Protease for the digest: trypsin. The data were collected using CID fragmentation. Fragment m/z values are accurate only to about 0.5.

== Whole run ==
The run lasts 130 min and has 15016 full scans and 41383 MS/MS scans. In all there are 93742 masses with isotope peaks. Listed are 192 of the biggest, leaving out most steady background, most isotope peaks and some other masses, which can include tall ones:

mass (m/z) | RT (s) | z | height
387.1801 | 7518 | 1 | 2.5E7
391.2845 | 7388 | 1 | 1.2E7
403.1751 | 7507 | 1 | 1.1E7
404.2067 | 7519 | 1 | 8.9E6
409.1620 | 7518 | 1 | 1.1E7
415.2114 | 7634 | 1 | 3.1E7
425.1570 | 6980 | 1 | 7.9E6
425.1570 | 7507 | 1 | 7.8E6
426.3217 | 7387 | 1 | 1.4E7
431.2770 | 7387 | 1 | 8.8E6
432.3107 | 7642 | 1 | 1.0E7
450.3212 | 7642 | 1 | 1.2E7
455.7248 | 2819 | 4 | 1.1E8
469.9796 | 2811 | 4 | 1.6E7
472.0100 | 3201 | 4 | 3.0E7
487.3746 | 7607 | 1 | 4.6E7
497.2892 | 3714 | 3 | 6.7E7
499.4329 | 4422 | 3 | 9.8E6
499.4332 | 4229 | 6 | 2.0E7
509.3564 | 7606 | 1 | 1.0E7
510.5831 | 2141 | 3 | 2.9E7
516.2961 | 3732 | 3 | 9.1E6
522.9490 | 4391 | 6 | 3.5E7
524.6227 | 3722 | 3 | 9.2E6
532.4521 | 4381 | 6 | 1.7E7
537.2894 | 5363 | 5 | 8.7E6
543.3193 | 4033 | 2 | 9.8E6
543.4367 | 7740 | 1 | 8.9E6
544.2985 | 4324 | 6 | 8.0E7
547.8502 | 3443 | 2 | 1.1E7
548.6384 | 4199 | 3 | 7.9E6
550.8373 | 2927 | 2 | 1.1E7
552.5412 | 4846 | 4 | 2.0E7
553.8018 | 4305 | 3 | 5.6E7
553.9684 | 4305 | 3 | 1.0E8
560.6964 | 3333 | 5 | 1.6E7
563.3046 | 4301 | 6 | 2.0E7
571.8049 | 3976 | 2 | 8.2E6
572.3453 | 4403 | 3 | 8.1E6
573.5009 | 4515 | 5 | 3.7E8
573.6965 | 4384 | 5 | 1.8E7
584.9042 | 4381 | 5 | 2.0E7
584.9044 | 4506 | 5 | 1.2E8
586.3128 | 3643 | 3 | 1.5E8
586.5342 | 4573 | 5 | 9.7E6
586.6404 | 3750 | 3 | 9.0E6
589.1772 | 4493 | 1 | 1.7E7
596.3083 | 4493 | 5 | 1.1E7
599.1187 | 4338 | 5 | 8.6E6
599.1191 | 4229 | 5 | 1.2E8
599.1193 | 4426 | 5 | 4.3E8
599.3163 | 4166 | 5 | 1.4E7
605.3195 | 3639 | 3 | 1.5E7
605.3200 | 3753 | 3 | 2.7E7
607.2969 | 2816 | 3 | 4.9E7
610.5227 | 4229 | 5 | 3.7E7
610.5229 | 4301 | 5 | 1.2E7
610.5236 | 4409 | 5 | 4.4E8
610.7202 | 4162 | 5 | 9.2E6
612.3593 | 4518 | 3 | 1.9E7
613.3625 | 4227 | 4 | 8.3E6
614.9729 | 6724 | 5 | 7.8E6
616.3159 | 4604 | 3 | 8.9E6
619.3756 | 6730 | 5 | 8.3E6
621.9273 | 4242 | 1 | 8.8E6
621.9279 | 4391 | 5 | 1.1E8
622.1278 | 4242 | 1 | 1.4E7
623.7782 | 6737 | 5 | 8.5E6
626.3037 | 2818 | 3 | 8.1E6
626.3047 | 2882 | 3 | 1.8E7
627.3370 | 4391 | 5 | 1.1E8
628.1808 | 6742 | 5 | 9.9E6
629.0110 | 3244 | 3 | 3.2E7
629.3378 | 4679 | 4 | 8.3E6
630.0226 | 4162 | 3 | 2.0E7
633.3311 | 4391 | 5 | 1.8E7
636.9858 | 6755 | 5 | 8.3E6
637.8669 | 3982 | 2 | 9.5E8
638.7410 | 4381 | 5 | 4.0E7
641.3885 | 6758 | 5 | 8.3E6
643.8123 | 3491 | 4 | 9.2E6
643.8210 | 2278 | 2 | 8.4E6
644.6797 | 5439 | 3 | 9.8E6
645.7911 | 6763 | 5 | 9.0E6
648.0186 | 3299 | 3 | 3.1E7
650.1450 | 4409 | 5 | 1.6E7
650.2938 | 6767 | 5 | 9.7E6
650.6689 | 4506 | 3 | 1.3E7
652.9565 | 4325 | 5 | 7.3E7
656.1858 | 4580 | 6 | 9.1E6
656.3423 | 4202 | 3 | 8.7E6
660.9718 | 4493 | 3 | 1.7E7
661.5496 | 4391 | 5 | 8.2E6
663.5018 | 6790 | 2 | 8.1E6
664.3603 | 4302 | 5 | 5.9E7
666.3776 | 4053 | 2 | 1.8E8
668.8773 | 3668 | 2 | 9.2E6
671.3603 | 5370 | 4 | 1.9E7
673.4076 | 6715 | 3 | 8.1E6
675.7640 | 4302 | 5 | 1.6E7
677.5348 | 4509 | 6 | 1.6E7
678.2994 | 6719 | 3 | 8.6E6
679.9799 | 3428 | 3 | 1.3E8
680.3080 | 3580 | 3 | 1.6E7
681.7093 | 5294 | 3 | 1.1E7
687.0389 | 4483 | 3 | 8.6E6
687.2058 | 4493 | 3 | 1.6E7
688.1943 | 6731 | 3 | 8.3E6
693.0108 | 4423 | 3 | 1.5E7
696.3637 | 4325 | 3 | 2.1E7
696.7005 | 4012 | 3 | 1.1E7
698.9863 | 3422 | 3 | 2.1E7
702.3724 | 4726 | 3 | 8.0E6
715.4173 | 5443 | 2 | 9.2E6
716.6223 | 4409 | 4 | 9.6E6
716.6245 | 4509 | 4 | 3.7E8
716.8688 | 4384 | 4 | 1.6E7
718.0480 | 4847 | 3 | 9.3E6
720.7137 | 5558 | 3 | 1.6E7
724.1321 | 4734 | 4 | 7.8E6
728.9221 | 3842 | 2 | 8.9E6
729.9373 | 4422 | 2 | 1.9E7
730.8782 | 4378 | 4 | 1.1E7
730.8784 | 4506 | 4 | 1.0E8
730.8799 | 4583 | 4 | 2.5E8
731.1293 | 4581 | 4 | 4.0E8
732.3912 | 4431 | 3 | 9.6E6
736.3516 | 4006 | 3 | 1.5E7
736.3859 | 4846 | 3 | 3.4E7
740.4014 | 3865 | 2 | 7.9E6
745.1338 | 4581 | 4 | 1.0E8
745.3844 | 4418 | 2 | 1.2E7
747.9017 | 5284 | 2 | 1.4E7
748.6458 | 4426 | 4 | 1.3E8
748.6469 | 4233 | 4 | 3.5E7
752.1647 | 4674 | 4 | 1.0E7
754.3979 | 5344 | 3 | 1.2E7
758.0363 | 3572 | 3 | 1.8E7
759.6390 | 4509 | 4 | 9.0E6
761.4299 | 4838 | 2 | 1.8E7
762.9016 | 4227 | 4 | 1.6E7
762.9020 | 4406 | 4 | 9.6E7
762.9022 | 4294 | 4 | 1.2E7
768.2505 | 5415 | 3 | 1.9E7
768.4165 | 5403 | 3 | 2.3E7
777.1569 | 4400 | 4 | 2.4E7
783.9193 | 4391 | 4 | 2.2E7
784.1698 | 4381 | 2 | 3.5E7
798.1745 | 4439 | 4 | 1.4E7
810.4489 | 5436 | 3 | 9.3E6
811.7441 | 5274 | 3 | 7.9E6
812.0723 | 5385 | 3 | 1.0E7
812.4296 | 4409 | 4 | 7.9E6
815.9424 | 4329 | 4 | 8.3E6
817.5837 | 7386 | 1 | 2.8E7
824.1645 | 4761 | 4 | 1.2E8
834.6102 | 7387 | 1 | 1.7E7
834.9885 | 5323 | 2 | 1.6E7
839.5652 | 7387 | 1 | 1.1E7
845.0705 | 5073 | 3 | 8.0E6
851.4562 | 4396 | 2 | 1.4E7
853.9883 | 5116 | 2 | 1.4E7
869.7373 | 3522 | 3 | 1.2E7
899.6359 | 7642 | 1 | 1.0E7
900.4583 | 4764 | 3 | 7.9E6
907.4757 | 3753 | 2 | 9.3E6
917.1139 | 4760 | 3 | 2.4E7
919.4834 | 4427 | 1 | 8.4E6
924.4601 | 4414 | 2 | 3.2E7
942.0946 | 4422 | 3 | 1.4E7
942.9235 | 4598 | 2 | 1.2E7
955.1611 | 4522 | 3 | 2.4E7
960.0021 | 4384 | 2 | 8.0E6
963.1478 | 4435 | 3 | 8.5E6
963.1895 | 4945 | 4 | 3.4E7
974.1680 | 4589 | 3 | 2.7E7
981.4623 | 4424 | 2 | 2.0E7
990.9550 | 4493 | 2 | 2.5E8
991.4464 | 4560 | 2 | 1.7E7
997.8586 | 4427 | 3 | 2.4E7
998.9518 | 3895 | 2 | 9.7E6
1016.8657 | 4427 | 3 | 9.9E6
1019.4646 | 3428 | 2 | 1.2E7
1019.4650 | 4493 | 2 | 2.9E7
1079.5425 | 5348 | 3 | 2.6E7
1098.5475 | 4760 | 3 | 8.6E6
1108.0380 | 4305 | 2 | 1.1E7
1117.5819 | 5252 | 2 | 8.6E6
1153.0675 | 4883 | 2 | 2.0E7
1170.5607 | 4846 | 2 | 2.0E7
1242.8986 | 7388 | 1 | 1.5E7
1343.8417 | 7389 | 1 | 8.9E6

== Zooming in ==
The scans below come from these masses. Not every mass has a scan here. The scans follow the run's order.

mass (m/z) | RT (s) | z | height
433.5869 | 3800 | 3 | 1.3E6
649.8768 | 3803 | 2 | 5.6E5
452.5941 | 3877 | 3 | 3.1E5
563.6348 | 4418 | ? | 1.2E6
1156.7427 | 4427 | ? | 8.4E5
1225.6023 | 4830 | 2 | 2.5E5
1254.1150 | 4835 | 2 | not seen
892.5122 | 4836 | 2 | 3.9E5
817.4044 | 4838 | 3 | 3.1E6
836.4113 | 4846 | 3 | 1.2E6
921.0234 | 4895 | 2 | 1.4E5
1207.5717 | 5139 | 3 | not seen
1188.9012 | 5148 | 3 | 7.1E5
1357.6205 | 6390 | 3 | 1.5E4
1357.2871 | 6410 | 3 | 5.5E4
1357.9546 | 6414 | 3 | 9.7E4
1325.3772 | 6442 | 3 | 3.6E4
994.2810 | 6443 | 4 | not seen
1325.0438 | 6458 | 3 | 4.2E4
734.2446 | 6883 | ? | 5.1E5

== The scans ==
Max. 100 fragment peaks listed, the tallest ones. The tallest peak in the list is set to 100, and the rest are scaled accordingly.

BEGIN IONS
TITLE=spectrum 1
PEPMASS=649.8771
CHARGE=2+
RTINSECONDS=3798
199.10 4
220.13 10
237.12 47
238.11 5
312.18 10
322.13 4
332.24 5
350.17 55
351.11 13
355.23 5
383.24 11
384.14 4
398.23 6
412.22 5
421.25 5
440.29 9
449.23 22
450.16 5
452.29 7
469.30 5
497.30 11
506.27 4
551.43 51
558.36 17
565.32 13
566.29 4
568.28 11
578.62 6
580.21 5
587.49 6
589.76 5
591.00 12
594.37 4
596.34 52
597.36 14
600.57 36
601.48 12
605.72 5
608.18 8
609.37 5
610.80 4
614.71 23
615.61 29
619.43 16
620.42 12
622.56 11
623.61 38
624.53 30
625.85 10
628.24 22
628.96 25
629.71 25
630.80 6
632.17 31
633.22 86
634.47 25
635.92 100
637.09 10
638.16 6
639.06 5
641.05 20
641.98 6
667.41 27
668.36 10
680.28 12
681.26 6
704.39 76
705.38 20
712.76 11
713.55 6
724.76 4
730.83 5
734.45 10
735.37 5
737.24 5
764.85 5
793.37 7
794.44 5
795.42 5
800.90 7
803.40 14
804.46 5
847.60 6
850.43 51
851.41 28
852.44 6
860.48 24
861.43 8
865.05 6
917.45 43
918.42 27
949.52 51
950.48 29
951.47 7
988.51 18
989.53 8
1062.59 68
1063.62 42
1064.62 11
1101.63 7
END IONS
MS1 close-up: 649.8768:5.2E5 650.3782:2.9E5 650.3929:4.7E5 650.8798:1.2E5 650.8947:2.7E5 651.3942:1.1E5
Fragment matches:
y4: 452.29
y5 +I: 565.32
y6 +D: 680.28
y7 +I: 793.37
y8 +G: 850.43
y9 +V: 949.52
y10 +L: 1062.59
y11++ +H: 600.57
b2 +VH: 237.12
b3 +L: 350.17
b4 +V: 449.23
b5 +G: 506.27
b6 +I: 619.43
b7 +D: 734.45
b8 +I: 847.60
b3-H2O: 332.24
a3: 322.13
a4: 421.25
precursor-H2O++: 641.05
b3 iso1: 351.11
b4 iso1: 450.16
y5 iso1: 566.29
y6 iso1: 681.26
b7 iso1: 735.37
y8 iso1: 851.41
y9 iso1: 950.48
y10 iso1: 1063.62
Candidate peptides: {"VHLVGIDIFTGK": 0.99}

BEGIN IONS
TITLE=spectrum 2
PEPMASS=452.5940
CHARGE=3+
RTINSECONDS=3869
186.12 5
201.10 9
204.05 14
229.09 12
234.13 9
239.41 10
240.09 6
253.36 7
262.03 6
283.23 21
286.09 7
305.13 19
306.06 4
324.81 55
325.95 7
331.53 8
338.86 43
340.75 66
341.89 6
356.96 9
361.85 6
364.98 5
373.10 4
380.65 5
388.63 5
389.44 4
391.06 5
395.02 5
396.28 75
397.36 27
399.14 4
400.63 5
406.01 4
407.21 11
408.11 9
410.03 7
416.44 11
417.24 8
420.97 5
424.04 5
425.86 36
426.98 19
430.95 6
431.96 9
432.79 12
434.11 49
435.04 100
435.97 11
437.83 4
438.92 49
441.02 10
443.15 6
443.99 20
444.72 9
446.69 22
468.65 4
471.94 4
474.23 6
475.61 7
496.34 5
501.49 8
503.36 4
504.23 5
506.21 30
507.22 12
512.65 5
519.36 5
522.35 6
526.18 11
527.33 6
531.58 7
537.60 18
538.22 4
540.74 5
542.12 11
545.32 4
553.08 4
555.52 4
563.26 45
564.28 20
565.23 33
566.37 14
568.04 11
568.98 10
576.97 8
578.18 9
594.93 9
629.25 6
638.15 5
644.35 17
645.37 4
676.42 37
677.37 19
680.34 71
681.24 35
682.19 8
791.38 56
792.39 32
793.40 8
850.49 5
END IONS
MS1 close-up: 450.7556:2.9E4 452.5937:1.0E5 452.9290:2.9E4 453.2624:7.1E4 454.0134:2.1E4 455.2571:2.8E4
Relative to scan 1, the neutral mass is about 57.02 Da heavier. Shared peaks include that scan's y5, y6 and y8. Moved by the same mass: scan 1's b3 to 407.21, b4 to 506.21, b5 to 563.26, b6 to 676.42, b7 to 791.38.
Fragment matches:
y2 +GK: 204.05
y3 +T: 305.13
y5 +IF: 565.23
y5++: 283.23
y6 +D: 680.34
y6++: 340.75
y8 +GI: 850.49
y8++: 425.86
b3 +[Carbamidomethyl]-VHL: 407.21
b4 +V: 506.21
b5 +G: 563.26
b6 +I: 676.42
b6++: 338.86
b7 +D: 791.38
b7++: 396.28
b9++ +IF: 526.18
b10++ +T: 576.97
precursor-H2O+++: 446.69
b4 iso1: 507.22
b5 iso1: 564.28
y5 iso1: 566.37
b6 iso1: 677.37
y6 iso1: 681.24
b7 iso1: 792.39
Candidate peptides: {"[Carbamidomethyl]-VHLVGIDIFTGK": 0.75, "VH[Carbamidomethyl]LVGIDIFTGK": 0.15}

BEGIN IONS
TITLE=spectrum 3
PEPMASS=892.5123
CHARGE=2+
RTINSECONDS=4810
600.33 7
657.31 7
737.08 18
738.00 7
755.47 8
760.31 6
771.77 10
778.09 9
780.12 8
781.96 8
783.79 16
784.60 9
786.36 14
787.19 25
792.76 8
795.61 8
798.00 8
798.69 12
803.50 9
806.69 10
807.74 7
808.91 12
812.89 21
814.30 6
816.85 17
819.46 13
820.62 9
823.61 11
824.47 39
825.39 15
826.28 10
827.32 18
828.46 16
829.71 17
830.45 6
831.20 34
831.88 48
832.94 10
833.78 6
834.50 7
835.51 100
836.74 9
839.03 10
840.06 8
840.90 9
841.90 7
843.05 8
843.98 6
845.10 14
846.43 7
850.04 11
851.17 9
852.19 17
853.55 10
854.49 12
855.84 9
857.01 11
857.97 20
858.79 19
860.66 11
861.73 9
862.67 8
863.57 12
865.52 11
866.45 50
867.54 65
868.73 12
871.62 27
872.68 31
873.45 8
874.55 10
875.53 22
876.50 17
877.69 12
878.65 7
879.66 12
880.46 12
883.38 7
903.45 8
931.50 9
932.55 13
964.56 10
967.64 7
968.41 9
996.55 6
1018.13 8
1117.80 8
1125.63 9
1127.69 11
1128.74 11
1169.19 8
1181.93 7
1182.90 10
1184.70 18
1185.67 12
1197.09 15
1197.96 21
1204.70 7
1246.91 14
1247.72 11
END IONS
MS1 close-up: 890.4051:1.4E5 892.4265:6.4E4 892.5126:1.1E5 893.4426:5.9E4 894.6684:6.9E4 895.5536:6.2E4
Fragment matches:
y8: 874.55
y9 +G: 931.50
y11 +PV: 1127.69
y12 +G: 1184.70
y17++: 843.05
b6: 600.33
b7 +G: 657.31
b9 +PV: 853.55
b9-H2O: 835.51
y12 iso1: 1185.67
Candidate peptides: {"VLVC[Carbamidomethyl]GAGPVGMVTLLVAK": 0.90}

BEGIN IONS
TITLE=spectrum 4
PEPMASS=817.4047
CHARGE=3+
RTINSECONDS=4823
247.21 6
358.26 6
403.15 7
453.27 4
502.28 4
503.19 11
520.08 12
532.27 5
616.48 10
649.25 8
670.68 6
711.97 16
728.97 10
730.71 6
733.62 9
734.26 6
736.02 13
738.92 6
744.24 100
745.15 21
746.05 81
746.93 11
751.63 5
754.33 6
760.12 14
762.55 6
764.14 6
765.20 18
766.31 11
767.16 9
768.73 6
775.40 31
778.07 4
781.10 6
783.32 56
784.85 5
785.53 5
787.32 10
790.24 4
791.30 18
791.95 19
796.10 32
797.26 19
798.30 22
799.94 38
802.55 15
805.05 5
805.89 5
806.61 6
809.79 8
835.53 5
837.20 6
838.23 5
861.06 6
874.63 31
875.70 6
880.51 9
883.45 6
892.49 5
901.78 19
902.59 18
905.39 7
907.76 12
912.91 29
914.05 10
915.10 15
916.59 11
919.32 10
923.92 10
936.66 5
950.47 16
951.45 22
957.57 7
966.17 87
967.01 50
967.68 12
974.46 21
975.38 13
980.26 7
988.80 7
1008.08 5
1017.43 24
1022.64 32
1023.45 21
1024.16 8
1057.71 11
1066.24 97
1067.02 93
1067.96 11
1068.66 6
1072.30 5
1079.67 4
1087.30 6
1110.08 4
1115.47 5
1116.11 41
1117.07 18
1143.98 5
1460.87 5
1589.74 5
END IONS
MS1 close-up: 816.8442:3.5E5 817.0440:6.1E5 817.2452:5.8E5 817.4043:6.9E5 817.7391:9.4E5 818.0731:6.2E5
Fragment matches:
y4: 503.19
y12++: 711.97
y13++ +T: 762.55
y15++ +DY: 901.78
y16++ +E: 966.17
y17++ +L: 1022.64
y18++ +S: 1066.24
y19+++ +V: 744.24
b5: 520.08
b6 +E: 649.25
b14++: 802.55
b17++ +KES: 974.46
b5-H2O: 502.28
b13-H2O++: 736.02
Candidate peptides: {"GYVSLEDYTSFLIDKESENIK": 0.90}

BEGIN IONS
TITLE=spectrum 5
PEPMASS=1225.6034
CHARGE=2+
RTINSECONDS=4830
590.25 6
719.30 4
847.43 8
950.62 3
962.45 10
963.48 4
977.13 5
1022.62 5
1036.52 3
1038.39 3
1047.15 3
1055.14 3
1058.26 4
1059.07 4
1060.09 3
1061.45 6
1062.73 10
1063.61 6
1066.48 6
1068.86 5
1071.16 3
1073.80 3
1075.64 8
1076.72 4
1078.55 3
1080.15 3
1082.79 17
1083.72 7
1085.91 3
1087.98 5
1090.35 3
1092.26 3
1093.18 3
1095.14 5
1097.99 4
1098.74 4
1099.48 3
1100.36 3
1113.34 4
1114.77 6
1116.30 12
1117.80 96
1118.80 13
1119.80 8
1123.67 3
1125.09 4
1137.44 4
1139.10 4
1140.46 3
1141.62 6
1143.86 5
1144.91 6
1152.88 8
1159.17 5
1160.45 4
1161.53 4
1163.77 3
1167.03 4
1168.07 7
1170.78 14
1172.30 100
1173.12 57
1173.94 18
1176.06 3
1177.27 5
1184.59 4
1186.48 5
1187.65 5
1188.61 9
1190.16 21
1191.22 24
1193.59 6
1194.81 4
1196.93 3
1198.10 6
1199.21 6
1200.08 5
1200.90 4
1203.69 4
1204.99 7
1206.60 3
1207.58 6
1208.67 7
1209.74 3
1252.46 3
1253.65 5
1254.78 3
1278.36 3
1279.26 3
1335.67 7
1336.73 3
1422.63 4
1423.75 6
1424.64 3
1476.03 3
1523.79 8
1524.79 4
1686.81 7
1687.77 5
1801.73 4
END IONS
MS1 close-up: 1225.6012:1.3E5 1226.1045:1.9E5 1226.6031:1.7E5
Fragment matches:
y5: 590.25
y6 +E: 719.30
y7 +K: 847.43
y8 +D: 962.45
y9 +I: 1075.64
y10 +L: 1188.61
y11 +F: 1335.67
y12 +S: 1422.63
y13 +T: 1523.79
y14 +Y: 1686.81
y8 iso1: 963.48
y9 iso1: 1076.72
y11 iso1: 1336.73
y13 iso1: 1524.79
y14 iso1: 1687.77
Candidate peptides: {"GYVSLEDYTSFLIDKESENIK": 0.90}

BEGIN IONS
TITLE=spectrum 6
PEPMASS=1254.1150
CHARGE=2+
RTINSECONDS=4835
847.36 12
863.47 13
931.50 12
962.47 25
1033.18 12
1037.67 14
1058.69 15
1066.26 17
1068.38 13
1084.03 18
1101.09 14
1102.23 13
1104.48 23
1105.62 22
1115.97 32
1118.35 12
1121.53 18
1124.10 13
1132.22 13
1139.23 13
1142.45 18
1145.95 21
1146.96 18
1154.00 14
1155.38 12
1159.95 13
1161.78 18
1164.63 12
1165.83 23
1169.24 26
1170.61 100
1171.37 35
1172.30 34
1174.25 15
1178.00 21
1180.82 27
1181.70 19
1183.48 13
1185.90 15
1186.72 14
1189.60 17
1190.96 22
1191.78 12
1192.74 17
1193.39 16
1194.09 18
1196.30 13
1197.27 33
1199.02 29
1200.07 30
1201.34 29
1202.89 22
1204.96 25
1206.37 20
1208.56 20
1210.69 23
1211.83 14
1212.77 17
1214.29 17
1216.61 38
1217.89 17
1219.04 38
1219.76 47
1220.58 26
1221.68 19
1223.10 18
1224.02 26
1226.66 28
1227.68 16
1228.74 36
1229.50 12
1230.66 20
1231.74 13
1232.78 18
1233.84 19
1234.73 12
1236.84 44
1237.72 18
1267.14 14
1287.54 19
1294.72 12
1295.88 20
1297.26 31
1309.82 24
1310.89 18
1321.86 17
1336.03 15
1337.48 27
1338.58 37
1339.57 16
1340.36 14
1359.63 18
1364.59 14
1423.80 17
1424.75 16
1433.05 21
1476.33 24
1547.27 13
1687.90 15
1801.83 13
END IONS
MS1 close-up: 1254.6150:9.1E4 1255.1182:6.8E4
Fragment matches:
y7: 847.36
y8 +D: 962.47
y15: 1801.83
y19++: 1115.97
y20++ +Y: 1197.27
Candidate peptides: {"[Carbamidomethyl]-GYVSLEDYTSFLIDKESENIK": 0.40}

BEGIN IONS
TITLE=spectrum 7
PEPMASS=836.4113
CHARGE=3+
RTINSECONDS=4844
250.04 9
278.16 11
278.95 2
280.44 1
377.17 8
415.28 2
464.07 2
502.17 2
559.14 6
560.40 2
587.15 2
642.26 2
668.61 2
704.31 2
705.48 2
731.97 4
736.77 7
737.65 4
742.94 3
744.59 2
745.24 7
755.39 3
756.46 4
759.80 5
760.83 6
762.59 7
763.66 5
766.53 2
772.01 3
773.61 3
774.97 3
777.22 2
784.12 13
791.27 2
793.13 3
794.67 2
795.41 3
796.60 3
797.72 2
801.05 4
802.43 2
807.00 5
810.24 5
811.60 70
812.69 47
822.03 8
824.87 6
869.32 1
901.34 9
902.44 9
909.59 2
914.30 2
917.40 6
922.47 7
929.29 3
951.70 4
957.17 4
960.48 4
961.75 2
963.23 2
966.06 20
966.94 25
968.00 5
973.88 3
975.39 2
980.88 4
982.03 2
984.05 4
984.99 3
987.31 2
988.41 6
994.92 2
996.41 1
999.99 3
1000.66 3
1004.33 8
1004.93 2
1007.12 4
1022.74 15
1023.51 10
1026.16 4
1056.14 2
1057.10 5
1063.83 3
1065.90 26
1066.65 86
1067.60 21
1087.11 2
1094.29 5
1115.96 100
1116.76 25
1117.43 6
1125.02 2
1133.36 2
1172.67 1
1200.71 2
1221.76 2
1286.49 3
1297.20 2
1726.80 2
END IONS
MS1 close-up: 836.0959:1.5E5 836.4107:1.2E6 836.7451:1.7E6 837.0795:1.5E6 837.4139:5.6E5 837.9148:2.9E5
Fragment matches:
y13++: 762.59
y15++ +DY: 901.34
y16++ +E: 966.06
y17++ +L: 1022.74
y18++ +S: 1065.90
y19++ +V: 1115.96
b2 +[Carbamidomethyl]-GY: 278.16
b3 +V: 377.17
b13++: 773.61
b14-H2O++: 822.03
a2: 250.04
Candidate peptides: {"[Carbamidomethyl]-GYVSLEDYTSFLIDKESENIK": 0.35}

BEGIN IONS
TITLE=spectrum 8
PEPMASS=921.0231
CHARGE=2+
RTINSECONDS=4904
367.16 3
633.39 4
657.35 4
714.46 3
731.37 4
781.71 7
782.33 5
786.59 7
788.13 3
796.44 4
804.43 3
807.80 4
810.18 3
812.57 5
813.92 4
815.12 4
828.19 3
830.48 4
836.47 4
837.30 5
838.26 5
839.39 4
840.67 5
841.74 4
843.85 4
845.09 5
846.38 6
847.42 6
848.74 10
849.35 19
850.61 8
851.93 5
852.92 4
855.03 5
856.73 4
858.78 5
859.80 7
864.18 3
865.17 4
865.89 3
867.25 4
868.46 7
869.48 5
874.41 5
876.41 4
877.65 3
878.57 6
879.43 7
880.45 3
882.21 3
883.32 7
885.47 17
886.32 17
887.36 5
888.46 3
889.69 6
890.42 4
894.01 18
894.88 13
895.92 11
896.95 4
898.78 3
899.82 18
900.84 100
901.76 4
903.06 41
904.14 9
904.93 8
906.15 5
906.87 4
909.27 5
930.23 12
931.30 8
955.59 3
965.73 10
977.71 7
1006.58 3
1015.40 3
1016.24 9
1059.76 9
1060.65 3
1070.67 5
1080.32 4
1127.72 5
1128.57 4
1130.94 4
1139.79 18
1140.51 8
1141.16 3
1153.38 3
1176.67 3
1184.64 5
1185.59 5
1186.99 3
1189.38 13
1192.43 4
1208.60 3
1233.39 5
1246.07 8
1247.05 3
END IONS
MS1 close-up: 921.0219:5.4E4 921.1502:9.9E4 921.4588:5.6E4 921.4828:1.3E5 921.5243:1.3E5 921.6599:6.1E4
Fragment matches: nothing assigned
Candidate peptides: no confident match

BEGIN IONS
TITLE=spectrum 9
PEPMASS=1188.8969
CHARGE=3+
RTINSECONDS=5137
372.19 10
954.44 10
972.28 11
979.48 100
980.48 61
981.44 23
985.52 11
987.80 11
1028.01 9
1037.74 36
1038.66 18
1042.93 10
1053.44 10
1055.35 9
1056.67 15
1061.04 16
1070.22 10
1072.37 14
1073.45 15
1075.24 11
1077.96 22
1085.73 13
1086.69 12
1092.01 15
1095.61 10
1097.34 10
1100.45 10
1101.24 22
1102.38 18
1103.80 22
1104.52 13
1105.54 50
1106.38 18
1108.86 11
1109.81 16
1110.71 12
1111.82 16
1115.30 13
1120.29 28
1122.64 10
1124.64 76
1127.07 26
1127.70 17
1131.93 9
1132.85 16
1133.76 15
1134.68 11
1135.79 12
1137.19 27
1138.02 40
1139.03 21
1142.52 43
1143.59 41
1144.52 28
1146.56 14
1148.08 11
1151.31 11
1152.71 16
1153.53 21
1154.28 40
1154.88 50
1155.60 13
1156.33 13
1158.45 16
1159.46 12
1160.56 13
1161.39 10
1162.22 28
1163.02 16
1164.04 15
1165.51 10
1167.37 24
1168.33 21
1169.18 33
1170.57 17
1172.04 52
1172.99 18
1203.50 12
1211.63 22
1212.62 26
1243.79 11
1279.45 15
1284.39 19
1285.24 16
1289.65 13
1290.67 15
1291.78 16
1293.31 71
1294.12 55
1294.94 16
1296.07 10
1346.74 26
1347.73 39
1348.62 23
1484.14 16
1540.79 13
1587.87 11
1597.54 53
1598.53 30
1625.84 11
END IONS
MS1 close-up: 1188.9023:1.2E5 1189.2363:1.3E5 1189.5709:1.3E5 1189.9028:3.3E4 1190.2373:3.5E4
Fragment matches:
y4: 372.19
y12: 1290.67
y13 +G: 1347.73
y21++: 1146.56
b18++: 1028.01
b20++ +YG: 1138.02
b21++ +F: 1211.63
b22++ +Y: 1293.31
b26++: 1484.14
b27++ +L: 1540.79
b29++ +IG: 1625.84
b9-H2O: 1053.44
b28++ or y15: 1597.54
y13 iso1: 1348.62
Candidate peptides: {"LYDVC[Carbamidomethyl]PHVSDSGLFFDDSYGFYPGQ[Deamidated]VLIGPAK": 0.50, "LYDVC[Carbamidomethyl]PHVSDSGLFFDDSYGFYPGQVLIGPAK with an M+1 precursor": 0.15}

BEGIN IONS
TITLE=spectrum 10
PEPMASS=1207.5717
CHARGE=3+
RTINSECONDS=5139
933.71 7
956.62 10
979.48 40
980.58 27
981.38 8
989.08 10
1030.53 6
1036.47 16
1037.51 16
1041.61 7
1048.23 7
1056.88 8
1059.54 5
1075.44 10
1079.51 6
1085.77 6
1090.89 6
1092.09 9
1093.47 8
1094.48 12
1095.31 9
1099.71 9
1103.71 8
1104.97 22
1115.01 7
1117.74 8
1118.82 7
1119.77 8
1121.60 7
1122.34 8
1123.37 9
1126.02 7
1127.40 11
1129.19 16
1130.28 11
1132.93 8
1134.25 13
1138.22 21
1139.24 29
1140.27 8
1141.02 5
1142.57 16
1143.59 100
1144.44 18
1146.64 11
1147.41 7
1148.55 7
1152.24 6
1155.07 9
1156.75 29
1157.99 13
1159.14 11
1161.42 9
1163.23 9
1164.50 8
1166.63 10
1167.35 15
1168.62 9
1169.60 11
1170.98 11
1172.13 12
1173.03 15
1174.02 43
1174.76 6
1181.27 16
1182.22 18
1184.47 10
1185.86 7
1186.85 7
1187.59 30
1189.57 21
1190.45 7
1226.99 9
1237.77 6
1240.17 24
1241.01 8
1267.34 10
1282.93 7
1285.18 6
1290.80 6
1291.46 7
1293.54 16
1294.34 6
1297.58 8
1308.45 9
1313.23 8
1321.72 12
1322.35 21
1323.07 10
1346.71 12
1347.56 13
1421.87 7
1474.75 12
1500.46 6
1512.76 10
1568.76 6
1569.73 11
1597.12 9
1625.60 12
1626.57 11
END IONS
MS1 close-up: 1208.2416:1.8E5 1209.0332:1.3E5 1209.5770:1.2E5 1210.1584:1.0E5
Fragment matches:
y10: 979.48
y11 +Y: 1142.57
y13 +GF: 1346.71
y20++: 1117.74
y22++ +SG: 1189.57
y24++ +SD: 1290.80
b8: 1041.61
b19++: 1138.22
b20++ +G: 1166.63
b21++ +F: 1240.17
b22++ +Y: 1321.72
b27++: 1568.76
y10 iso1: 980.58
y13 iso1: 1347.56
Candidate peptides: {"[Carbamidomethyl]-LYDVC[Carbamidomethyl]PHVSDSGLFFDDSYGFYPGQVLIGPAK": 0.20, "LYDVC[Carbamidomethyl]PH[Carbamidomethyl]VSDSGLFFDDSYGFYPGQVLIGPAK": 0.10}

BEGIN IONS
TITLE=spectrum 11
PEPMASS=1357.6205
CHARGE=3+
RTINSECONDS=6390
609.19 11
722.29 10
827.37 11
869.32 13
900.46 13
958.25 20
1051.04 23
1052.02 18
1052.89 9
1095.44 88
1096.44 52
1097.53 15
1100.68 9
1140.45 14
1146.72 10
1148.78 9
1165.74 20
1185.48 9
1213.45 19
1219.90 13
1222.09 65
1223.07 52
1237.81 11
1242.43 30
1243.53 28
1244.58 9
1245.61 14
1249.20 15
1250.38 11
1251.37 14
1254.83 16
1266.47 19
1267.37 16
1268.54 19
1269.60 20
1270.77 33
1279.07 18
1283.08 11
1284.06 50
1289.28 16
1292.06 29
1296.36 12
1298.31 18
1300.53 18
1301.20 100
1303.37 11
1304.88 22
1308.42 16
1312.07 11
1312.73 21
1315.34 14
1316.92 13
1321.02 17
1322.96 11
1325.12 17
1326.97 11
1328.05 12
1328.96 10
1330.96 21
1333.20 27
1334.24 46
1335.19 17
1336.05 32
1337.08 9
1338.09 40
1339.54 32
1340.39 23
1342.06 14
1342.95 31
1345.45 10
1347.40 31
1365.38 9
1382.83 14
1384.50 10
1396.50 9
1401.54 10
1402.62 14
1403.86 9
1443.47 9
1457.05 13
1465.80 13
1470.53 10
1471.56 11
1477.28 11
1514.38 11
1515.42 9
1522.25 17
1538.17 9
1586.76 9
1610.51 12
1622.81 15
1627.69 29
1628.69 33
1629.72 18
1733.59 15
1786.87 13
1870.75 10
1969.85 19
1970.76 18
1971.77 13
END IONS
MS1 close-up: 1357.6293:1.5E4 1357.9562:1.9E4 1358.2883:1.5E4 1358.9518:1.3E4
Fragment matches:
y5: 609.19
y6 +L: 722.29
y7 +F: 869.32
y9 +PE: 1095.44
y10 +F: 1242.43
y12 +ID: 1470.53
y14 +GT: 1628.69
y16++ +GN: 900.46
y19++ +DAD: 1051.04
y20++ +V: 1100.68
y22++ +NE: 1222.09
y25++ +DMI: 1401.54
y26++ +Q: 1465.80
y27++ +L: 1522.25
y28++ +E: 1586.76
b8: 827.37
b11 +AEL: 1140.45
b12 +Q: 1268.54
b15 +DMI: 1627.69
b17 +NE: 1870.75
b18 +V: 1969.85
b25++: 1300.53
y11-H2O: 1339.54
y9 iso1: 1096.44
y10 iso1: 1243.53
y11-H2O iso1: 1340.39
y14 iso1: 1629.72
b18 iso1: 1970.76
Candidate peptides: {"SLGQNPTEAELQDMINEVDADGNGTIDFPEFLTMMAR with an M+1 precursor": 0.90}

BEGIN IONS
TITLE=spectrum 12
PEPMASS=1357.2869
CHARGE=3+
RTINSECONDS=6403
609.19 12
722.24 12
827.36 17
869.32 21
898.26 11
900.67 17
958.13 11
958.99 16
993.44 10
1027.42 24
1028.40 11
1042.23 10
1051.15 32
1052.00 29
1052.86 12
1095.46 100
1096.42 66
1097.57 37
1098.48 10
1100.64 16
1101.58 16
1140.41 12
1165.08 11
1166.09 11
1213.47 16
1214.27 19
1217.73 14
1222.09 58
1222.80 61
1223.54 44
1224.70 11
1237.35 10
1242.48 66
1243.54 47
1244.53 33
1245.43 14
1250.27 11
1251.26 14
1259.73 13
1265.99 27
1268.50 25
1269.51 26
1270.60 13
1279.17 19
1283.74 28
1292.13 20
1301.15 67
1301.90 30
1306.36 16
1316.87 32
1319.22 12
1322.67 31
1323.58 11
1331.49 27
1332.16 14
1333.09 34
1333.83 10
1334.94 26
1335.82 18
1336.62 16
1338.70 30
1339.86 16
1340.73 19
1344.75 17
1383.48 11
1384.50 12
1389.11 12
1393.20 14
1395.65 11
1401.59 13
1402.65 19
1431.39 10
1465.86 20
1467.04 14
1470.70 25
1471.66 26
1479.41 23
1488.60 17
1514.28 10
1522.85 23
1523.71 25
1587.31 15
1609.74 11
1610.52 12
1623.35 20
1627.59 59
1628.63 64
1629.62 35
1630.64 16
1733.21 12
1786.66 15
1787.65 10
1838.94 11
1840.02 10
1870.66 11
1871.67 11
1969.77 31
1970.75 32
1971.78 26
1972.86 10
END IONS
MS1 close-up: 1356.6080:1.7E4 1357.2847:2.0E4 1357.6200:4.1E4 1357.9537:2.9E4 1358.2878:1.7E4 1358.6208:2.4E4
Fragment matches:
y5: 609.19
y6 +L: 722.24
y7 +F: 869.32
y9 +PE: 1095.46
y10 +F: 1242.48
y12 +ID: 1470.70
y14 +GT: 1628.63
y18++: 993.44
y19++ +D: 1051.15
y20++ +V: 1100.64
y21++ +E: 1165.08
y22++ +N: 1222.09
y25++ +DMI: 1401.59
y26++ +Q: 1465.86
b8: 827.36
b9 +A: 898.26
b10 +E: 1027.42
b11 +L: 1140.41
b12 +Q: 1268.50
b13 +D: 1383.48
b15 +MI: 1627.59
b17 +NE: 1870.66
b18 +V: 1969.77
b10 iso1: 1028.40
y9 iso1: 1096.42
y10 iso1: 1243.54
y12 iso1: 1471.66
y14 iso1: 1629.62
b17 iso1: 1871.67
b18 iso1: 1970.75
Candidate peptides: {"SLGQNPTEAELQDMINEVDADGNGTIDFPEFLTMMAR": 0.99}

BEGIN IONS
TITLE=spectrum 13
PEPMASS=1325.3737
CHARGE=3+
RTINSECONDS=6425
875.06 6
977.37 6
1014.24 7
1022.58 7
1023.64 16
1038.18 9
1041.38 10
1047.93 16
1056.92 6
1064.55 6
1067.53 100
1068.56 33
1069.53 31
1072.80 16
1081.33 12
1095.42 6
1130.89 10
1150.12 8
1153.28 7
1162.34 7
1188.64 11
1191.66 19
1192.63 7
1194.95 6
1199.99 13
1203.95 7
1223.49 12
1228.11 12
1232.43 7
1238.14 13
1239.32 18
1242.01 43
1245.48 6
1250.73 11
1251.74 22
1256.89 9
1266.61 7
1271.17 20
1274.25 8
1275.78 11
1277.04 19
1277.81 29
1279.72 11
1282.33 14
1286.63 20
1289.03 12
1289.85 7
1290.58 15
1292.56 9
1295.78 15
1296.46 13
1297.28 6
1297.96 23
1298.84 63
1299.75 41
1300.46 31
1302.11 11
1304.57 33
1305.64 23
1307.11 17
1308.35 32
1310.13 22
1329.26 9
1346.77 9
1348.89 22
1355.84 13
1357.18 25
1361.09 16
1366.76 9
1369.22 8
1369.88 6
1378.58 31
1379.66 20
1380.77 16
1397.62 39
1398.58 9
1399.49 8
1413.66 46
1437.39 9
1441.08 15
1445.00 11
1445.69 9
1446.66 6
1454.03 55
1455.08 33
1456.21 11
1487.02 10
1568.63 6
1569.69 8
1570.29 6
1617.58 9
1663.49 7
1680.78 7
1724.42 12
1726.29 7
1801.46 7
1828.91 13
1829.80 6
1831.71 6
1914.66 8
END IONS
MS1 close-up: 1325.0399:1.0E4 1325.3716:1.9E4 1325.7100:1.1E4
Fragment matches:
y10: 1067.53
y13 +C[Carbamidomethyl]GI: 1397.62
y18: 1828.91
y31+++: 1041.38
b9: 1022.58
b12 +KDI: 1378.58
b19++: 1023.64
b28++: 1454.03
b25-H2O++: 1279.72
b25++ or y26-H2O++: 1289.03
y10 iso1: 1068.56
b12 iso1: 1379.66
y13 iso1: 1398.58
y18 iso1: 1829.80
Candidate peptides: {"FYTDPVEAVKDIPN[Deamidated]GATLLVGGFGLC[Carbamidomethyl]GIPENLIGALLK with an M+1 precursor": 0.65, "FYTDPVEAVKDIPN[Deamidated]GATLLVGGFGLC[Carbamidomethyl]GIPEN[Deamidated]LIGALLK": 0.05}

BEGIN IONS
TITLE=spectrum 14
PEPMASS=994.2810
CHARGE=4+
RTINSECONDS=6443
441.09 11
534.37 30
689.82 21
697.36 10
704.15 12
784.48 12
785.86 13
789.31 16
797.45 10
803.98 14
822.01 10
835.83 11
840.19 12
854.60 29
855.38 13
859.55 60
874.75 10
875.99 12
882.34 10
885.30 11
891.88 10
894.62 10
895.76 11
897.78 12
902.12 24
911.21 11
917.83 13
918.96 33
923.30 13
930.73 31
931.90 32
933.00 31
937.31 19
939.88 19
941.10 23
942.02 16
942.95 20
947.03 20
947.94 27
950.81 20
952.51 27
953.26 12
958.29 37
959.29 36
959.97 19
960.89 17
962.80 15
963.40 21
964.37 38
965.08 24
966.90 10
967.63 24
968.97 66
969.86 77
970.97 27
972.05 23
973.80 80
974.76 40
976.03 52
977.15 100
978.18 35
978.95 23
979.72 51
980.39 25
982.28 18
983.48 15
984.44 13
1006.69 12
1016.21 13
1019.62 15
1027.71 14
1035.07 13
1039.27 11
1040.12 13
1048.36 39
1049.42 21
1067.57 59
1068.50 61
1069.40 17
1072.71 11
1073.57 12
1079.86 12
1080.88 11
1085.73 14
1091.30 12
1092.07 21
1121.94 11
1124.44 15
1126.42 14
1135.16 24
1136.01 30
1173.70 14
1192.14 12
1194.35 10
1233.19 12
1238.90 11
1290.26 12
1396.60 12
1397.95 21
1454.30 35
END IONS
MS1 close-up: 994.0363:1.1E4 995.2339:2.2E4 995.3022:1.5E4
Fragment matches:
y10: 1067.57
y10++: 534.37
y19++: 964.37
y24++: 1192.14
b8: 923.30
b12++: 689.82
Candidate peptides: {"FYTDPVEAVKDIPN[Deamidated]GATLLVGGFGLC[Carbamidomethyl]GIPENLIGALLK with an M+1 precursor": 0.80}

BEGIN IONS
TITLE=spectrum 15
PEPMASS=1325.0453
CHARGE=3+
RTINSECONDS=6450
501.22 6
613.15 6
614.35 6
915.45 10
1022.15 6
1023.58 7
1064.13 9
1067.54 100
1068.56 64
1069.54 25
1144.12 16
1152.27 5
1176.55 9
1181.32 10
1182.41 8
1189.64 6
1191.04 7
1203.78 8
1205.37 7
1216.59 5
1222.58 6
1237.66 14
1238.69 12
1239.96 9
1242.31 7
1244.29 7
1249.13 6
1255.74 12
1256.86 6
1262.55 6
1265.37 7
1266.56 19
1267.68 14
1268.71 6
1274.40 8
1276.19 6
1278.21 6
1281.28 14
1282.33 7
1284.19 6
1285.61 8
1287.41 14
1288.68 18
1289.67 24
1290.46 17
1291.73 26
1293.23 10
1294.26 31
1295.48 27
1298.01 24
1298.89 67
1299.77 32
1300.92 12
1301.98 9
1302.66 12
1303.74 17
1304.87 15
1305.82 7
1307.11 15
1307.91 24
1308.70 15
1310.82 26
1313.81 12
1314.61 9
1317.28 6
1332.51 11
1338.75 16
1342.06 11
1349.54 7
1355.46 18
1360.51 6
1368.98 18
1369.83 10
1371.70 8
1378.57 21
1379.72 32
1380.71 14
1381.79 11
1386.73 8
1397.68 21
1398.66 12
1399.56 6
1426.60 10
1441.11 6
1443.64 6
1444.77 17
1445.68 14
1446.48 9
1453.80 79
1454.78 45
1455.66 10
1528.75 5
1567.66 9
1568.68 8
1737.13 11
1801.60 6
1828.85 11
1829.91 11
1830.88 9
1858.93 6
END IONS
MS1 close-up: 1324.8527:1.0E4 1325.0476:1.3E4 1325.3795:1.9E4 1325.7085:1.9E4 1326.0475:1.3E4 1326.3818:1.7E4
Fragment matches:
y5: 501.22
y10: 1067.54
y12 +GI: 1237.66
y13 +C[Carbamidomethyl]: 1397.68
y15 +GL: 1567.66
y18 +GGF: 1828.85
y26++: 1298.01
y37+++: 1276.19
b11: 1265.37
b12 +I: 1378.57
b19++: 1023.58
b23++: 1203.78
b25++ +GL: 1288.68
b26++ +C[Carbamidomethyl]: 1368.98
b28++ +GI: 1453.80
b33++: 1737.13
y13-H2O: 1379.72
b12-H2O: 1360.51
b20-H2O++: 1064.13
b28-H2O++: 1444.77
y10 iso1: 1068.56
y12 iso1: 1238.69
y13-H2O iso1: 1380.71
y13 iso1: 1398.66
y15 iso1: 1568.68
y18 iso1: 1829.91
Candidate peptides: {"FYTDPVEAVKDIPN[Deamidated]GATLLVGGFGLC[Carbamidomethyl]GIPENLIGALLK": 0.70}

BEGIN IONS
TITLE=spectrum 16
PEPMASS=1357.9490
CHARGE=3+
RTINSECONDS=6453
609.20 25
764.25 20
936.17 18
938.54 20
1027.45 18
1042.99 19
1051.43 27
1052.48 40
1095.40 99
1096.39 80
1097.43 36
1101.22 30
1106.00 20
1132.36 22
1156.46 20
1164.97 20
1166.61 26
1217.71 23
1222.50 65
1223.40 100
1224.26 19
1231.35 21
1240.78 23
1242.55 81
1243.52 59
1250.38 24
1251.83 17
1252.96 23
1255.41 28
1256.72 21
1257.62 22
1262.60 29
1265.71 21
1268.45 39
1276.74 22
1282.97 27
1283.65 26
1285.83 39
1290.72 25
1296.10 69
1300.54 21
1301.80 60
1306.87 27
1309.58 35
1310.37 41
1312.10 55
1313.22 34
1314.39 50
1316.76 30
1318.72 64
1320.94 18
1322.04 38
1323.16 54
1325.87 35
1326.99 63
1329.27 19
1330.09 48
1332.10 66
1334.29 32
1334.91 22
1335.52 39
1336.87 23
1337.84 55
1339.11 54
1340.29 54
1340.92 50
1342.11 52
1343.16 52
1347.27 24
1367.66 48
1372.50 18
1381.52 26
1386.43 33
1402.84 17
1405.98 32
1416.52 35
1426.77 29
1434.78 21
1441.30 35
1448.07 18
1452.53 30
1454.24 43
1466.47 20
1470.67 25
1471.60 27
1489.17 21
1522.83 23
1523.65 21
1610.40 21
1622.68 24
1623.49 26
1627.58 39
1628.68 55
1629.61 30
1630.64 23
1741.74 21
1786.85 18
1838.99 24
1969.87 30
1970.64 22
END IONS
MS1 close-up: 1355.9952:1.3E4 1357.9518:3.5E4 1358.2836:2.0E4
Fragment matches:
y5: 609.20
y9: 1095.40
y10 +F: 1242.55
y12 +ID: 1470.67
y14 +GT: 1628.68
y19++: 1051.43
y20++ +V: 1101.22
y26++: 1466.47
y27++ +L: 1522.83
y29++ +AE: 1622.68
b10: 1027.45
b12 +LQ: 1268.45
b15 +DMI: 1627.58
b16 +N: 1741.74
b18 +EV: 1969.87
b34-H2O++: 1838.99
y22++ or b23++: 1222.50
y9 iso1: 1096.39
y10 iso1: 1243.52
y12 iso1: 1471.60
y14 iso1: 1629.61
Candidate peptides: {"SLGQNPTEAELQDMINEVDADGN[Deamidated]GTIDFPEFLTMMAR with an M+1 precursor": 0.80, "SLGQNPTEAELQDMIN[Deamidated]EVDADGN[Deamidated]GTIDFPEFLTMMAR": 0.05}

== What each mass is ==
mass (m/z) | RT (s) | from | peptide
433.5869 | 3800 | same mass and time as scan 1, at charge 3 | VHLVGIDIFTGK
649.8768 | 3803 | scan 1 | VHLVGIDIFTGK
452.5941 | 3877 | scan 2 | [Carbamidomethyl]-VHLVGIDIFTGK (site uncertain)
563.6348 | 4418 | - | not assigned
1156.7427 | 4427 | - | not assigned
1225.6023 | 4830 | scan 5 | GYVSLEDYTSFLIDKESENIK
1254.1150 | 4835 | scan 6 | [Carbamidomethyl]-GYVSLEDYTSFLIDKESENIK (only a guess)
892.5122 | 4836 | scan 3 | VLVC[Carbamidomethyl]GAGPVGMVTLLVAK
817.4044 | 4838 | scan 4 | GYVSLEDYTSFLIDKESENIK
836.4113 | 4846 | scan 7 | [Carbamidomethyl]-GYVSLEDYTSFLIDKESENIK (only a guess)
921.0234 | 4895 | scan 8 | not assigned
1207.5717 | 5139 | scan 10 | [Carbamidomethyl]-LYDVC[Carbamidomethyl]PHVSDSGLFFDDSYGFYPGQVLIGPAK (only a guess)
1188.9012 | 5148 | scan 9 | LYDVC[Carbamidomethyl]PHVSDSGLFFDDSYGFYPGQ[Deamidated]VLIGPAK (only a guess)
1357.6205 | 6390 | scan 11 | SLGQNPTEAELQDMINEVDADGNGTIDFPEFLTMMAR with an M+1 precursor
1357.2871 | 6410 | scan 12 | SLGQNPTEAELQDMINEVDADGNGTIDFPEFLTMMAR
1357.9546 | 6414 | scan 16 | SLGQNPTEAELQDMINEVDADGN[Deamidated]GTIDFPEFLTMMAR with an M+1 precursor (uncertain)
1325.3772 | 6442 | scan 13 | FYTDPVEAVKDIPN[Deamidated]GATLLVGGFGLC[Carbamidomethyl]GIPENLIGALLK with an M+1 precursor (uncertain)
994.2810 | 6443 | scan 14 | FYTDPVEAVKDIPN[Deamidated]GATLLVGGFGLC[Carbamidomethyl]GIPENLIGALLK with an M+1 precursor (uncertain)
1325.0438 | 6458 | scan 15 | FYTDPVEAVKDIPN[Deamidated]GATLLVGGFGLC[Carbamidomethyl]GIPENLIGALLK (uncertain)
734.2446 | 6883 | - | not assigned